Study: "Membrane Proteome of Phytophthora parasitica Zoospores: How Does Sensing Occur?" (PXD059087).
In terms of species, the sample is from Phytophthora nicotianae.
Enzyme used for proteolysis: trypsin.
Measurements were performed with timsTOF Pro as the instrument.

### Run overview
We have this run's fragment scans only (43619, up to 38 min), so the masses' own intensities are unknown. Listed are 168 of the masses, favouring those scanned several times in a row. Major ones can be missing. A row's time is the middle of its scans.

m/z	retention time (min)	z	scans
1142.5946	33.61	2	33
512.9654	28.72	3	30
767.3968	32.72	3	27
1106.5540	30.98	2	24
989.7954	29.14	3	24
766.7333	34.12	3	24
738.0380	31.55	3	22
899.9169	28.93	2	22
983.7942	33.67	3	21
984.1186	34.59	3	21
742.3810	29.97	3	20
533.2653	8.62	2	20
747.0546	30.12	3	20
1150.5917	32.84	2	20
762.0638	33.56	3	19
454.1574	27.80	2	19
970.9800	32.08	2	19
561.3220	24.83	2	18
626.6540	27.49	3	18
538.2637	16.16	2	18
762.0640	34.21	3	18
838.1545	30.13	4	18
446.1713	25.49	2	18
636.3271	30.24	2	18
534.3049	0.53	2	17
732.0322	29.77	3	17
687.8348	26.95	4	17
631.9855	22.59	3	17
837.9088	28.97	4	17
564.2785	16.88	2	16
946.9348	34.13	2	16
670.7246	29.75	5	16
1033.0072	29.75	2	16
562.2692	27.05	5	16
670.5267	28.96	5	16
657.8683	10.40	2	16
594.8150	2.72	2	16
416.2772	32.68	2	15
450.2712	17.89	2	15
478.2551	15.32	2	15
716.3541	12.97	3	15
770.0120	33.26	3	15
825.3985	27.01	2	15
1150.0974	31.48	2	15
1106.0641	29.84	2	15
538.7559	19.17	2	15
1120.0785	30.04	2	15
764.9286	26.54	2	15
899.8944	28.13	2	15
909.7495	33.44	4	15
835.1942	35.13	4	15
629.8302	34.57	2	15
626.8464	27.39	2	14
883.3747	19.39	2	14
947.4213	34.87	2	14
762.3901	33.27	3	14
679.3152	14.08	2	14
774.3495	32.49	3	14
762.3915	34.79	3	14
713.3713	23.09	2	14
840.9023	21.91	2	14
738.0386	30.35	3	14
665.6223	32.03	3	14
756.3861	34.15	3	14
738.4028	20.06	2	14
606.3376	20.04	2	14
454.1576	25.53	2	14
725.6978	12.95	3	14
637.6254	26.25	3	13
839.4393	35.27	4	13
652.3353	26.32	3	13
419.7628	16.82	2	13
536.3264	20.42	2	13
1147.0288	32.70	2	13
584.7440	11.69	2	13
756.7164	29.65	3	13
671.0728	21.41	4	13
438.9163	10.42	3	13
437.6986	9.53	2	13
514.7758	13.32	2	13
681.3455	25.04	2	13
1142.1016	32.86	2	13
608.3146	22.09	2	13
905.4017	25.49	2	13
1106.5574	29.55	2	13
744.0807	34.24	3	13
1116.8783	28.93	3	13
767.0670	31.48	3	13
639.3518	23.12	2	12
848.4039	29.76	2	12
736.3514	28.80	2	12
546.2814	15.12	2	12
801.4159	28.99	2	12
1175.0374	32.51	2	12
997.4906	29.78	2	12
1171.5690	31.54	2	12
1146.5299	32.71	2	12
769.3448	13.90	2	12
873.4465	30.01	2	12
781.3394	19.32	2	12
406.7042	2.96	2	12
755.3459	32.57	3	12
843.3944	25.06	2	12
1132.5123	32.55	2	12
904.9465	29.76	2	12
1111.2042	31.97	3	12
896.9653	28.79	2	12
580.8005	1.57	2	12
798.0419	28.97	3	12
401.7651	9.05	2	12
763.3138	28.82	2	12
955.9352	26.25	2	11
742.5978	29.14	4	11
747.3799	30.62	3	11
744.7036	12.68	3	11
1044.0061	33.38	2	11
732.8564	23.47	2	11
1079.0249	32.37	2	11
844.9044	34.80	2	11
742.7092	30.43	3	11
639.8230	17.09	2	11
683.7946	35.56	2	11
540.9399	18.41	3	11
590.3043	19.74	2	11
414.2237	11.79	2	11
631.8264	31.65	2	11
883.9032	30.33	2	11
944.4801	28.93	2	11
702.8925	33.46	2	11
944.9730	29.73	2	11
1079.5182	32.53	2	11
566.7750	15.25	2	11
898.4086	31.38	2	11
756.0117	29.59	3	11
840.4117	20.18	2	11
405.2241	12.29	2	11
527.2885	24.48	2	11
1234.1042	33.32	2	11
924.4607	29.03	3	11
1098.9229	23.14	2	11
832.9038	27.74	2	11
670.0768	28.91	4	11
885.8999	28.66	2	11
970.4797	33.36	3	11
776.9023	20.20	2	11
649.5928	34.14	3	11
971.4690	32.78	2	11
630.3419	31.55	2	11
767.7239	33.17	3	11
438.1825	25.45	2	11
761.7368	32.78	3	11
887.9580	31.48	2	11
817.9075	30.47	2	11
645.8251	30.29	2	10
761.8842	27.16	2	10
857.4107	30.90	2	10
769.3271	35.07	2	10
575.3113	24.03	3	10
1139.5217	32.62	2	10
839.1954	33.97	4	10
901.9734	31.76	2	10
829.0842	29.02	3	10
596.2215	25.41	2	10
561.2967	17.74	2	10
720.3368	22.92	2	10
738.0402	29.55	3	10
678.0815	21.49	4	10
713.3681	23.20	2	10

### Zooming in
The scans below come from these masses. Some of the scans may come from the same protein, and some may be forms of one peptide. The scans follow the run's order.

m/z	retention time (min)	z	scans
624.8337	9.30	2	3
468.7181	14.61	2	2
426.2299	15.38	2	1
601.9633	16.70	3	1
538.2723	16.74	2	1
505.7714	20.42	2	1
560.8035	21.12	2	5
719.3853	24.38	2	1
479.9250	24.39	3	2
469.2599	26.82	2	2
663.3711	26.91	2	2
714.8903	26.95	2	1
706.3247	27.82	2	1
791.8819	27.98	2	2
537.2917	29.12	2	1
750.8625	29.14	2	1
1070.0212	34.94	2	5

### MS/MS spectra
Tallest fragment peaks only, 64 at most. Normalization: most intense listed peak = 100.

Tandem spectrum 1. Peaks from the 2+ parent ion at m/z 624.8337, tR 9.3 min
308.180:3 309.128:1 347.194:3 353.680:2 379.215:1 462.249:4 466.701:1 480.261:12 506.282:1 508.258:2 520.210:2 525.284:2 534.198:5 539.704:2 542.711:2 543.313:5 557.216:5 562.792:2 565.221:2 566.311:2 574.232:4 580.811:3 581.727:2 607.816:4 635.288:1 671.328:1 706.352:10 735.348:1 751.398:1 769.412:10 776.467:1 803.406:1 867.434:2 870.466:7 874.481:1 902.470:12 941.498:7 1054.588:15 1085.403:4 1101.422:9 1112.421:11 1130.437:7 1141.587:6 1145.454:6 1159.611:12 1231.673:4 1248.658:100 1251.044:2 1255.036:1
Suggested sequence: GHLATPEPVKEA, 0.99
Peak annotations: precursor (1248.658), y10 (1054.588), b5 (480.261), b11 (1159.611), b9 (902.470), y7 (769.412), b7 (706.352), y8 (870.466), y9 (941.498), b11-H2O (1141.587), y5 (543.313), b5-H2O (462.249), y3 (347.194), b7 2+ (353.680), b4 (379.215), a9 (874.481), y7-H2O (751.398), b8 (803.406)

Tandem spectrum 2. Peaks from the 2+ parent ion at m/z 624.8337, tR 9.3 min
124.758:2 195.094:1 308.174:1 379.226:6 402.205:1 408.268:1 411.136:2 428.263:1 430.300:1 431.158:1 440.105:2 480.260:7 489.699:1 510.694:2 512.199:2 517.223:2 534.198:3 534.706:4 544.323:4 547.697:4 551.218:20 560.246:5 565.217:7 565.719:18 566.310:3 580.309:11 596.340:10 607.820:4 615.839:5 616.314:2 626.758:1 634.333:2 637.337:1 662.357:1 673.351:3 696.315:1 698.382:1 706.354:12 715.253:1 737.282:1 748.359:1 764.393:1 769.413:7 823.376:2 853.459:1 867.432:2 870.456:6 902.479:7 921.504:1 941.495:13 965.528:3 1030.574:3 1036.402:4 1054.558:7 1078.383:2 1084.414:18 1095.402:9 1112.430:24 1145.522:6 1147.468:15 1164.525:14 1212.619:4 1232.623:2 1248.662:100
The same precursor as scan 1 and at about the same time. Shared peaks include scan 1's b5, b7, b9, y7, y8 and y9.
Suggested sequence: GHLATPEPVKEA, 0.99
Peak annotations: precursor (1248.662), y9 (941.495), b7 (706.354), b11 2+ (580.309), y10 (1054.558), b9 (902.479), y7 (769.413), b5 (480.260), y8 (870.456), precursor-H2O 2+ (615.839), b10 (1030.574), precursor-NH3 2+ (616.314), b3 (308.174), b8 2+ (402.205)

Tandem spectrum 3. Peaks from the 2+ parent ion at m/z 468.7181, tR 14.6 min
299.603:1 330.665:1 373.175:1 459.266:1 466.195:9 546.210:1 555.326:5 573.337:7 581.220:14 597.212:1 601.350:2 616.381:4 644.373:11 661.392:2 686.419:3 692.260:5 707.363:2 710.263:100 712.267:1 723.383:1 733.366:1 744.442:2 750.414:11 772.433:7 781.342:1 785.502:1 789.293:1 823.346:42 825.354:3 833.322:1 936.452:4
Suggested sequence: LLEDC(cam)MR, 0.99
Peak annotations: y5 (710.263), y6 (823.346), y4 (581.220), y3 (466.195), y5-H2O (692.260)

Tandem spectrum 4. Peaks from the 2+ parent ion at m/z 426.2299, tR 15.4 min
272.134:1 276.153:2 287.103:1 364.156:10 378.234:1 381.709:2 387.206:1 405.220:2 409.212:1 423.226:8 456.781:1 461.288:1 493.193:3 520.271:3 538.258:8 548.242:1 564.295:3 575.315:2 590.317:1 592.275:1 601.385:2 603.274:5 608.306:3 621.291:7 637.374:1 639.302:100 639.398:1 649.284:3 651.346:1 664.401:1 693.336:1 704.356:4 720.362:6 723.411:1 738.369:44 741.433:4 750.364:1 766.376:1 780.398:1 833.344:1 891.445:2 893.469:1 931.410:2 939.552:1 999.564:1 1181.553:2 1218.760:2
Suggested sequence: LVTDFEK, 0.99
Peak annotations: y5 (639.302), y6 (738.369), y4 (538.258), y3 (423.226), y5-H2O (621.291), y6-H2O (720.362), internal-TDFE (493.193), y2 (276.153), y3-H2O (405.220)

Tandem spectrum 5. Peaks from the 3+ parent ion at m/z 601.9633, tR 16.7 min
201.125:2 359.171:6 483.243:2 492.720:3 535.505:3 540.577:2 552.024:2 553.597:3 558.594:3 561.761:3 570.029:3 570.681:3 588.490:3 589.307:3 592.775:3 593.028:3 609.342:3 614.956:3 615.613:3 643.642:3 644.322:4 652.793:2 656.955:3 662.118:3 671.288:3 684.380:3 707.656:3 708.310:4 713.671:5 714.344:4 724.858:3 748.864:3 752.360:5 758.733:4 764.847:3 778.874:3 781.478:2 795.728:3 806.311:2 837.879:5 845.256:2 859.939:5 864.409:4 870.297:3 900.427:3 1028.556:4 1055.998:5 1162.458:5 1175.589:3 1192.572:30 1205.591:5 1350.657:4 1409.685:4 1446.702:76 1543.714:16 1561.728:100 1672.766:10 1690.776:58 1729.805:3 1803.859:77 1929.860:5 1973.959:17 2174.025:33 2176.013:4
Suggested sequence: IEDPSSFKPEDHFQK, 0.55 / none of these, 0.45
Peak annotations: y13 (1561.728), precursor (1803.859), y12 (1446.702), y14 (1690.776), y13-H2O (1543.714), y14-H2O (1672.766), y7 (900.427), y9 (1175.589)

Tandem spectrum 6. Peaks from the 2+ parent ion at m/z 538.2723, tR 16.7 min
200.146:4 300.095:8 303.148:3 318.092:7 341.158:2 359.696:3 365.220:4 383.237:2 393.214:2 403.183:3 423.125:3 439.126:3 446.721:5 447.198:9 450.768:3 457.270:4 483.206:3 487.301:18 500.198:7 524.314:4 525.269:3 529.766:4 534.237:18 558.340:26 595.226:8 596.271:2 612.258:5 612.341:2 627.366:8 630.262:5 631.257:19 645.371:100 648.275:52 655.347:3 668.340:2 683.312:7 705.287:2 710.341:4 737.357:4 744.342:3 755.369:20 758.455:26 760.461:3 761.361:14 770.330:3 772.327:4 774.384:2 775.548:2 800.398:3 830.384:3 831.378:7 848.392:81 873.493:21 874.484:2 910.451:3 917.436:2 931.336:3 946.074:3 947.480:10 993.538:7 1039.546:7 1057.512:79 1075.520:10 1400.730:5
Suggested sequence: DSDLSAAQLR, 0.99
Peak annotations: y6 (645.371), y5 (558.340), y7 (758.455), y8 (873.493), y4 (487.301), y6-H2O (627.366), b5-H2O (500.198), b3 (318.092), precursor-NH3 2+ (529.766), internal-SDLS (403.183), b8-H2O (770.330)

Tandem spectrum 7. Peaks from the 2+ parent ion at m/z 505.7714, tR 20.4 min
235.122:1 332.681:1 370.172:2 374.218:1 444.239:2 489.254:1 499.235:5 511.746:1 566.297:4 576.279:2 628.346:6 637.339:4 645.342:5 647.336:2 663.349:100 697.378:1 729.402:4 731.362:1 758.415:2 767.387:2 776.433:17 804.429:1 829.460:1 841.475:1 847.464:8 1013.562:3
Suggested sequence: YAIPGNTFK, 0.99
Peak annotations: y6 (663.349), y7 (776.433), y8 (847.464), y6-H2O (645.342), y5 (566.297), internal-PGNT (370.172), y7-H2O (758.415), y8-H2O (829.460)

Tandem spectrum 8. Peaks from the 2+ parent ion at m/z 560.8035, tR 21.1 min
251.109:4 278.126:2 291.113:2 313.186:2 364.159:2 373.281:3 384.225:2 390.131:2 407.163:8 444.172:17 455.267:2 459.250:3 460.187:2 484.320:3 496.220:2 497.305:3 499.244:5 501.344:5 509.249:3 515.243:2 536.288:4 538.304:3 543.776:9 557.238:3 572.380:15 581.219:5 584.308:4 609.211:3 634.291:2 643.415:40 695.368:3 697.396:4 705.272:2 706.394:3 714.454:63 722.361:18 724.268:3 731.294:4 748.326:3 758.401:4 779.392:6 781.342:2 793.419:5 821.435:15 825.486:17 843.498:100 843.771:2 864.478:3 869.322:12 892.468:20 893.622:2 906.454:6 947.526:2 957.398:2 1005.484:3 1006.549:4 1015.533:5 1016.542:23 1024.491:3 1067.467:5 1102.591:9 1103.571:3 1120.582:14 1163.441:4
Suggested sequence: NYEAAAQLIK, 0.99
Peak annotations: y8 (843.498), y7 (714.454), y6 (643.415), y8-H2O (825.486), y5 (572.380), b3 (407.163), y4 (501.344), b7-NH3 (731.294), y9 (1006.549), y4-NH3 (484.320), b7 (748.326), y3 (373.281), internal-AAQL (384.225), internal-AQL (313.186), b3-NH3 (390.131), b4-H2O (460.187)

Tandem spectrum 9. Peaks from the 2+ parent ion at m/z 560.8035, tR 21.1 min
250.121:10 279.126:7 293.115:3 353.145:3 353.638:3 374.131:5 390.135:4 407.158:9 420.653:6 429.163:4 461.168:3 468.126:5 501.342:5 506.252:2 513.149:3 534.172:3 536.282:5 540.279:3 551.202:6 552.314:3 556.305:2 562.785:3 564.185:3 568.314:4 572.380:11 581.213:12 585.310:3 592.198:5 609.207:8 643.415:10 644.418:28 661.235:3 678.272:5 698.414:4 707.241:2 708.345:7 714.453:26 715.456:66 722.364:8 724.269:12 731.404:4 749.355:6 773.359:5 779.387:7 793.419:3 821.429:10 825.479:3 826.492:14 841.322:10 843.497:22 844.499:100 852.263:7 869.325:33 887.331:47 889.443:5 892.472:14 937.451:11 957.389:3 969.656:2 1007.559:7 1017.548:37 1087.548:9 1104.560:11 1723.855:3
The same precursor as scan 8 and at about the same time. Shared peaks include that scan's b3, y4, y5, y6, y7 and y8.
Suggested sequence: NYEAAAQLIK, 0.90
Peak annotations: y7 (714.453), y8 (843.497), y5 (572.380), y6 (643.415), a2 (250.121), b3 (407.158), y4 (501.342), b3-NH3 (390.135), y8-H2O (825.479), b4-NH3 (461.168)

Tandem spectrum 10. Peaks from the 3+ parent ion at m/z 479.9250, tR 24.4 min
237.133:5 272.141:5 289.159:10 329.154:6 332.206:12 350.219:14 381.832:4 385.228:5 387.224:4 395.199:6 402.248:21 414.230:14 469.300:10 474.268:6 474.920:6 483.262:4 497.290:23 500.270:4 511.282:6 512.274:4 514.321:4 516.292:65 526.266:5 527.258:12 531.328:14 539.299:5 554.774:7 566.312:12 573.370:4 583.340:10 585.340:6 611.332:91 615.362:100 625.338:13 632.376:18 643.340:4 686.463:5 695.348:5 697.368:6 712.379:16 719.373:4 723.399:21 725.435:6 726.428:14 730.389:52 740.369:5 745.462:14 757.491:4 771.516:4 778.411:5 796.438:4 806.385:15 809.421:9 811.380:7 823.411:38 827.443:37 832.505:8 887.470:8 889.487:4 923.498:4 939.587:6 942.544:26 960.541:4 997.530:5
Suggested sequence: HVLFNPDVNLNR, 0.99
Peak annotations: y5 (615.362), b5 (611.332), y4 (516.292), y6 (730.389), b7 (823.411), y7 (827.443), b4 (497.290), y3 (402.248), y6-H2O (712.379), b7-NH3 (806.385), y7 2+ (414.230), b3 (350.219), b3-H2O (332.206), b10-H2O 2+ (566.312), y2 (289.159), a5 (583.340), y7-H2O (809.421), y2-NH3 (272.141), y3-NH3 (385.228), b2 (237.133)

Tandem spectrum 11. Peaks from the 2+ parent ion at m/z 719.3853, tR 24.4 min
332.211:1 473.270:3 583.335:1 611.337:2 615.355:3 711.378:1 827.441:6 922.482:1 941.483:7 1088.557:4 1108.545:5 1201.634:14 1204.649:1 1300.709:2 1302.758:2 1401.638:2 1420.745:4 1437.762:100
Same neutral mass as scan 10, in a different charge state and at about the same time. The peaks in common include that scan's b5, y5 and y7.
Suggested sequence: HVLFNPDVNLNR, 0.99
Peak annotations: precursor (1437.762), y10 (1201.634), y8 (941.483), y7 (827.441), y9 (1088.557), y5 (615.355), b5 (611.337), y11 (1300.709), b3-H2O (332.211), b8 (922.482), a5 (583.335)

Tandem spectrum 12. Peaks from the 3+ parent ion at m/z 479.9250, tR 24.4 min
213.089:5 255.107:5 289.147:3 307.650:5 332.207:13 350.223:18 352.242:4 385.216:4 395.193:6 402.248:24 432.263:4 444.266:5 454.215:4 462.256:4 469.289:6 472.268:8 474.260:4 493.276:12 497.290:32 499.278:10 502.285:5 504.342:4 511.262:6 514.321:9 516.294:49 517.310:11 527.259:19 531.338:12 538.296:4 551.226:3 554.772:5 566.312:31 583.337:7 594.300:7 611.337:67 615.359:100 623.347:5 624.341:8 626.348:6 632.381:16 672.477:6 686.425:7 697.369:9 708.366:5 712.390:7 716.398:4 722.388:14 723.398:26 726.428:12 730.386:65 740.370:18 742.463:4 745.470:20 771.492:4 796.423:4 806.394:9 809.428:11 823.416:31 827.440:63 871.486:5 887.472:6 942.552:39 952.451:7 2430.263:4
Same precursor as scan 10 and at about the same time. Shared peaks include that scan's b4, b5, b7, y3, y4, y5, y6 and y7.
Suggested sequence: HVLFNPDVNLNR, 0.99
Peak annotations: y5 (615.359), b5 (611.337), y6 (730.386), y7 (827.440), y4 (516.294), b4 (497.290), b10-H2O 2+ (566.312), b7 (823.416), y3 (402.248), b3 (350.223), b3-H2O (332.207), y7-H2O (809.428), b7-NH3 (806.394), b5-NH3 (594.300), a5 (583.337), y6-H2O (712.390), internal-PD (213.089), y3-NH3 (385.216), precursor-NH3 3+ (474.260)

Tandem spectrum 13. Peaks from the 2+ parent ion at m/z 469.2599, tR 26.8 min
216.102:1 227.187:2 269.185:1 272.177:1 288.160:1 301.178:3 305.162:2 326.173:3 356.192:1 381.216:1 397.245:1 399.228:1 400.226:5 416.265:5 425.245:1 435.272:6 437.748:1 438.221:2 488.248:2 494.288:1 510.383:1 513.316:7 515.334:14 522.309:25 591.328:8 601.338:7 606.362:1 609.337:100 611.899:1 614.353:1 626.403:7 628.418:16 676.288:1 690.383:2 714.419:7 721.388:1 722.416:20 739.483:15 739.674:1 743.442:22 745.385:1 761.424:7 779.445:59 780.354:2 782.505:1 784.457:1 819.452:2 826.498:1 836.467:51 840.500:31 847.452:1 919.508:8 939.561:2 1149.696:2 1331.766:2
Suggested sequence: TGGLSSIFR, 0.99
Peak annotations: y5 (609.337), y7 (779.445), y8 (836.467), y4 (522.309), y6 (722.416), y5-H2O (591.328), y7-H2O (761.424), y3 (435.272), y8-NH3 (819.452), y2-NH3 (305.162), y7-H2O 2+ (381.216), b3 (216.102), b8-H2O (745.385)

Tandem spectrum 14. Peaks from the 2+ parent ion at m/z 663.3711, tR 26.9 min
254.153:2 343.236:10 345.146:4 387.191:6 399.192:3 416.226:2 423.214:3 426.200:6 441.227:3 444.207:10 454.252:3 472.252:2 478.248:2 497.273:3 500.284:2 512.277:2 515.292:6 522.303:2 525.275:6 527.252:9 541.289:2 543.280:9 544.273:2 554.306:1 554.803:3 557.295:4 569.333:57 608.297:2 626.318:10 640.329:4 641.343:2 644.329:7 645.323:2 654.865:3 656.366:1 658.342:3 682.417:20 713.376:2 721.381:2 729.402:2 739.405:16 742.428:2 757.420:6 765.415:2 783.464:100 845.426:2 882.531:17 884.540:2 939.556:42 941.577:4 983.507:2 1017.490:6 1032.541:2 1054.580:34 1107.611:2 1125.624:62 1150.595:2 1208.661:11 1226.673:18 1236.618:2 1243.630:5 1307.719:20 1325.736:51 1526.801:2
Suggested sequence: VTADGVTIPEPVK, 0.99
Peak annotations: y7 (783.464), y11 (1125.624), y5 (569.333), precursor (1325.736), y9 (939.556), y10 (1054.580), y6 (682.417), y12 (1226.673), y8 (882.531), b8-H2O (739.405), y12-H2O (1208.661), b5 (444.207), y3 (343.236), b7-H2O (626.318), b6 (543.280), b7 (644.329), b5-H2O (426.200), b6-H2O (525.275), b4 (387.191), b8 (757.420), y11-NH3 2+ (554.803), precursor-NH3 2+ (654.865), y11-H2O (1107.611), b3-H2O (254.153), b10 (983.507), y11-H2O 2+ (554.306)

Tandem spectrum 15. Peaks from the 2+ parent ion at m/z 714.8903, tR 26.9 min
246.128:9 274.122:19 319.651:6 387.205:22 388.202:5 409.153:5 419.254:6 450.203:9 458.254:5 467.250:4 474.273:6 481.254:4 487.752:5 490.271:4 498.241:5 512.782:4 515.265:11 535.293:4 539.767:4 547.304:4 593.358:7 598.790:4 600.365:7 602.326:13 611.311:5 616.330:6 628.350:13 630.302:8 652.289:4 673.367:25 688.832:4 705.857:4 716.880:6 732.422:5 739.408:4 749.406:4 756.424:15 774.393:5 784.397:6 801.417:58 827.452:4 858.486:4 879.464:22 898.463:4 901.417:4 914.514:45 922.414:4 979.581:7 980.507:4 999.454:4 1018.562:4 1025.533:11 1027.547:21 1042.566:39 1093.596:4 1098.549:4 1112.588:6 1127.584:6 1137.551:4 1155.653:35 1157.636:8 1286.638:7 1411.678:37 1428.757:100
Suggested sequence: C(cam)LLQIQAQAVER, 0.99
Peak annotations: precursor (1428.757), y7 (801.417), y8 (914.514), y9 (1042.566), y10 (1155.653), y6 (673.367), b3 (387.205), b2 (274.122), y5 (602.326), b5 (628.350), b4 (515.265), y9-NH3 (1025.533), a2 (246.128), y7-NH3 (784.397), y4 (474.273), b5-NH3 (611.311), b4-NH3 (498.241), b7 (827.452), y9-H2O 2+ (512.782)

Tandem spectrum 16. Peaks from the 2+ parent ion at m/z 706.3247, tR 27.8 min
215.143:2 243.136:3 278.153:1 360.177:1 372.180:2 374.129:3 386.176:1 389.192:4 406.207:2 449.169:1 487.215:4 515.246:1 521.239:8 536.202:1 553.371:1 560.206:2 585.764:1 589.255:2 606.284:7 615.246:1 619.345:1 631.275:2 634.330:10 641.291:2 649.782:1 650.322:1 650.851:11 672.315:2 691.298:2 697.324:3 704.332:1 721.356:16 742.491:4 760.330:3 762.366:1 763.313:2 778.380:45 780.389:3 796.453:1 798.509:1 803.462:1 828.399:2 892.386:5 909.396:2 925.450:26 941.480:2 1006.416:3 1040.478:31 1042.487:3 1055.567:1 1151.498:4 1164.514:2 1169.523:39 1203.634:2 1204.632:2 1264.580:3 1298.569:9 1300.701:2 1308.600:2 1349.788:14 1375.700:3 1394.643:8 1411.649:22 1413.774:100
Suggested sequence: IEEDFGSLDQMK, 0.99
Peak annotations: y7 (778.380), y10 (1169.523), y9 (1040.478), y8 (925.450), precursor (1411.649), y6 (721.356), y5 (634.330), y11 (1298.569), y4 (521.239), y10-H2O (1151.498), b4 (487.215), y3-NH3 (389.192), precursor-H2O 2+ (697.324), b7-H2O (760.330), b2 (243.136), y3 (406.207), b6 (691.298), b3 (372.180), a2 (215.143), y11 2+ (649.782), y2 (278.153), internal-EDFG (449.169), y6-NH3 (704.332)

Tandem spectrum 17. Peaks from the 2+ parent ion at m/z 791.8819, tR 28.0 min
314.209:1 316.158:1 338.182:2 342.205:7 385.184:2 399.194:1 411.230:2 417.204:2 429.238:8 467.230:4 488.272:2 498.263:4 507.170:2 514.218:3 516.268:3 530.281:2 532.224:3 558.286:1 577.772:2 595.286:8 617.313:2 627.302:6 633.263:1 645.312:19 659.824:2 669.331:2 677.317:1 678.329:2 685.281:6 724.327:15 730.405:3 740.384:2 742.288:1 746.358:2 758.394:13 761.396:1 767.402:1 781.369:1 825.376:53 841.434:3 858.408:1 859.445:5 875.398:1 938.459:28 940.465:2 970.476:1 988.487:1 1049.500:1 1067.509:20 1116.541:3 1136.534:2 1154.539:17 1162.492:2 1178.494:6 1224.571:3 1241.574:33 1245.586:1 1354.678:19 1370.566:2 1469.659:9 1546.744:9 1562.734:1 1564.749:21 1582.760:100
Suggested sequence: IDISSEITEQEYR, 0.99
Peak annotations: precursor (1582.760), y6 (825.376), y10 (1241.574), y7 (938.459), y8 (1067.509), b6 (645.312), y9 (1154.539), y5 (724.327), b7 (758.394), y12 (1469.659), y4 (595.286), b4 (429.238), b3 (342.205), b6-H2O (627.302), b8 (859.445), y3 (467.230), b5-H2O (498.263), b8-H2O (841.434), a7 (730.405), b10 (1116.541), b5 (516.268), y2 (338.182), b4-H2O (411.230), b7-H2O (740.384), a5 (488.272), y9 2+ (577.772), y9-H2O (1136.534), a6 (617.313), b11 (1245.586), b9-H2O (970.476), b9 (988.487), y8-H2O (1049.500), a3 (314.209)

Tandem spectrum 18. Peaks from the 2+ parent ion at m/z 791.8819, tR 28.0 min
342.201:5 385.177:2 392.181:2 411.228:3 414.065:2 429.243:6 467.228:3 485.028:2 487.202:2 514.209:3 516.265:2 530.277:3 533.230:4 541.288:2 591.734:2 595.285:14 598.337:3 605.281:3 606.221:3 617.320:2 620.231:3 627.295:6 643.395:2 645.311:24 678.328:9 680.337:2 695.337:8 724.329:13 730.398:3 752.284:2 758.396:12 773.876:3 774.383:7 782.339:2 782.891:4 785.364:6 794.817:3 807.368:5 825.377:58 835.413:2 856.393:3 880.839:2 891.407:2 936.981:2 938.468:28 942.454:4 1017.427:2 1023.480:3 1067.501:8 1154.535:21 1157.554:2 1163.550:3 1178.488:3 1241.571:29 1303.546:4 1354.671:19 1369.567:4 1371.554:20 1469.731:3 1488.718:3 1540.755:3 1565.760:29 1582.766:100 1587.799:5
Same precursor as scan 17 and at about the same time. Recurring here: scan 17's y3, y4, y5, y6, y7, y8, y9 and y10.
Suggested sequence: IDISSEITEQEYR, 0.99
Peak annotations: precursor (1582.766), y6 (825.377), y10 (1241.571), y7 (938.468), b6 (645.311), y9 (1154.535), y4 (595.285), y5 (724.329), b7 (758.396), y8 (1067.501), b6-H2O (627.295), y6-H2O (807.368), b3 (342.201), b4-H2O (411.228), a7 (730.398), y3 (467.228), b5 (516.265), a6 (617.320)

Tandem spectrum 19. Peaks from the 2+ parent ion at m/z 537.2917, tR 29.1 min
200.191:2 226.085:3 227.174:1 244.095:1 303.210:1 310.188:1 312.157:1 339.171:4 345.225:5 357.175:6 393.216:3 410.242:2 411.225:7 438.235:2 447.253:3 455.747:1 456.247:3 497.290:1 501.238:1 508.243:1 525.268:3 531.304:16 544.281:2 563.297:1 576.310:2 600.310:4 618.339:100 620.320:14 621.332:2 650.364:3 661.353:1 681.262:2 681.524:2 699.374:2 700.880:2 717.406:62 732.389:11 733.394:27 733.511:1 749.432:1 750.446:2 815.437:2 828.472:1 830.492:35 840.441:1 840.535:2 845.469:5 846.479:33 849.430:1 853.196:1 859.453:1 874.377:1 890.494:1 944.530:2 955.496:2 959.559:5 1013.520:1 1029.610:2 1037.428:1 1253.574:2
Suggested sequence: ENLVSWGIR, 0.99
Peak annotations: y5 (618.339), y6 (717.406), y7 (830.492), y4 (531.304), b3 (357.175), y3 (345.225), b3-H2O (339.171), b4 (456.247), b5-H2O (525.268), b2-H2O (226.085), b4-H2O (438.235), y8 (944.530), b2 (244.095)

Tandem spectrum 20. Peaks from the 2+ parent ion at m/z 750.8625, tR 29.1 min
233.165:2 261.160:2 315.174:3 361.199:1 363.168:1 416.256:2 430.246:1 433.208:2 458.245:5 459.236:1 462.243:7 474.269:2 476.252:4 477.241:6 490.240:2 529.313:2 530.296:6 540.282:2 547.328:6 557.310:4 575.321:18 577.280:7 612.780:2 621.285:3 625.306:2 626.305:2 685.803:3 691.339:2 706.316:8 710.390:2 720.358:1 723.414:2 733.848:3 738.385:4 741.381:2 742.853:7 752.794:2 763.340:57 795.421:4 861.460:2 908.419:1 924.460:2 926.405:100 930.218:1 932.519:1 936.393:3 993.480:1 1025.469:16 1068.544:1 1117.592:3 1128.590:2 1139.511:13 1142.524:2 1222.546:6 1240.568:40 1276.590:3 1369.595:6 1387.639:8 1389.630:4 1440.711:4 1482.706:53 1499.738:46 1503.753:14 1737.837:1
Suggested sequence: IFTNVYGEDTWR, 0.99
Peak annotations: y7 (926.405), y6 (763.340), y10 (1240.568), b5 (575.321), y8 (1025.469), y9 (1139.511), y11 (1387.639), y5 (706.316), y3 (462.243), y4 (577.280), a5 (547.328), y10-H2O (1222.546), b4-H2O (458.245), b4 (476.252), b5-H2O (557.310), b6 (738.385), y11-NH3 2+ (685.803), b2 (261.160), a2 (233.165), a6 (710.390), b8 (924.460), y2 (361.199), internal-FTN (363.168)

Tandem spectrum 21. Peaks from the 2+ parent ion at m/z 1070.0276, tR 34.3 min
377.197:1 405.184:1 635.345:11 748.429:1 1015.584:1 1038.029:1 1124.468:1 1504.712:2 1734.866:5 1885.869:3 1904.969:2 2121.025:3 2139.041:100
Suggested sequence: SM(ox)GLPTDQYDGPIIPDYIK, 0.90
Peak annotations: precursor (2139.041), y5 (635.345), y15 (1734.866), y17 (1904.969), b14 (1504.712), b4 (405.184), y6 (748.429), y9 (1015.584), b10 (1124.468), precursor-CH4SO 2+ (1038.029)

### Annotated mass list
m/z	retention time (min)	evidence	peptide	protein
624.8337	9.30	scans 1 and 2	GHLATPEPVKEA	NADH dehydrogenase [ubiquinone] 1 alpha subcomplex subunit 3 (W2HLZ9)
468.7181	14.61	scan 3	LLEDC(cam)MR	Proteasome subunit beta (W2MSG2)
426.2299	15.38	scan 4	LVTDFEK	Uncharacterized protein (W2KFK5)
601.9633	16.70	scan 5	IEDPSSFKPEDHFQK (uncertain)	NADH dehydrogenase [ubiquinone] flavoprotein 1, mitochondrial (W2K122), if the peptide is right
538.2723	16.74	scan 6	DSDLSAAQLR	Uncharacterized protein (W2LD83)
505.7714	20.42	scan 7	YAIPGNTFK	Uncharacterized protein (W2LD83)
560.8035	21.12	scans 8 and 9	NYEAAAQLIK	Dynein light chain (W2NRI8)
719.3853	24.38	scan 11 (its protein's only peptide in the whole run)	HVLFNPDVNLNR	Uncharacterized protein (W2NYQ6) (rests on one peptide)
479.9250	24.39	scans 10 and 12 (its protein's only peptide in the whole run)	HVLFNPDVNLNR	Uncharacterized protein (W2NYQ6) (rests on one peptide)
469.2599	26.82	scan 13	TGGLSSIFR	Sorting nexin-2 (A0A0W8DHQ2)
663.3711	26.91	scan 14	VTADGVTIPEPVK	Proteasome subunit beta (W2MSG2)
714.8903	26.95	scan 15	C(cam)LLQIQAQAVER	Sorting nexin-2 (A0A0W8DHQ2)
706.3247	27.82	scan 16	IEEDFGSLDQMK	MnSOD1a
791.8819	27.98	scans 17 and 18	IDISSEITEQEYR	Dynein light chain (W2NRI8)
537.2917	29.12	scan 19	ENLVSWGIR	Uncharacterized protein (W2KFK5)
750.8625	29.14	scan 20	IFTNVYGEDTWR	NADH dehydrogenase [ubiquinone] flavoprotein 1, mitochondrial (W2K122)
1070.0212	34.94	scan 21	SM(ox)GLPTDQYDGPIIPDYIK	NADH dehydrogenase [ubiquinone] 1 alpha subcomplex subunit 3 (W2HLZ9)

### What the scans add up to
- Scans 1, 2 and 21: 2 peptides of NADH dehydrogenase [ubiquinone] 1 alpha subcomplex subunit 3 (L914_00937, W2HLZ9). These scans cover residues 40-58 and 62-73 of its 73 residues.
- Scans 3 and 14: 2 peptides of Proteasome subunit beta (AM587_10010161, W2MSG2). These scans cover residues 174-180 and 198-210 of its 231 residues.
- Scans 4 and 19: 2 peptides of Uncharacterized protein (L917_16652, W2KFK5). These scans cover residues 746-754 and 1683-1689 of its 2264 residues.
- Scans 6 and 7: 2 peptides of Uncharacterized protein (AM587_10015876, W2LD83). These scans cover residues 22-31 and 34-42 of its 73 residues.
- Scans 8, 9, 17 and 18: 2 peptides of Dynein light chain (L914_05394, W2NRI8). These scans cover residues 31-43 and 80-89 of its 134 residues.
- Scans 13 and 15: 2 peptides of Sorting nexin-2 (AM588_10006874, A0A0W8DHQ2). These scans cover residues 391-402 and 421-429 of its 558 residues.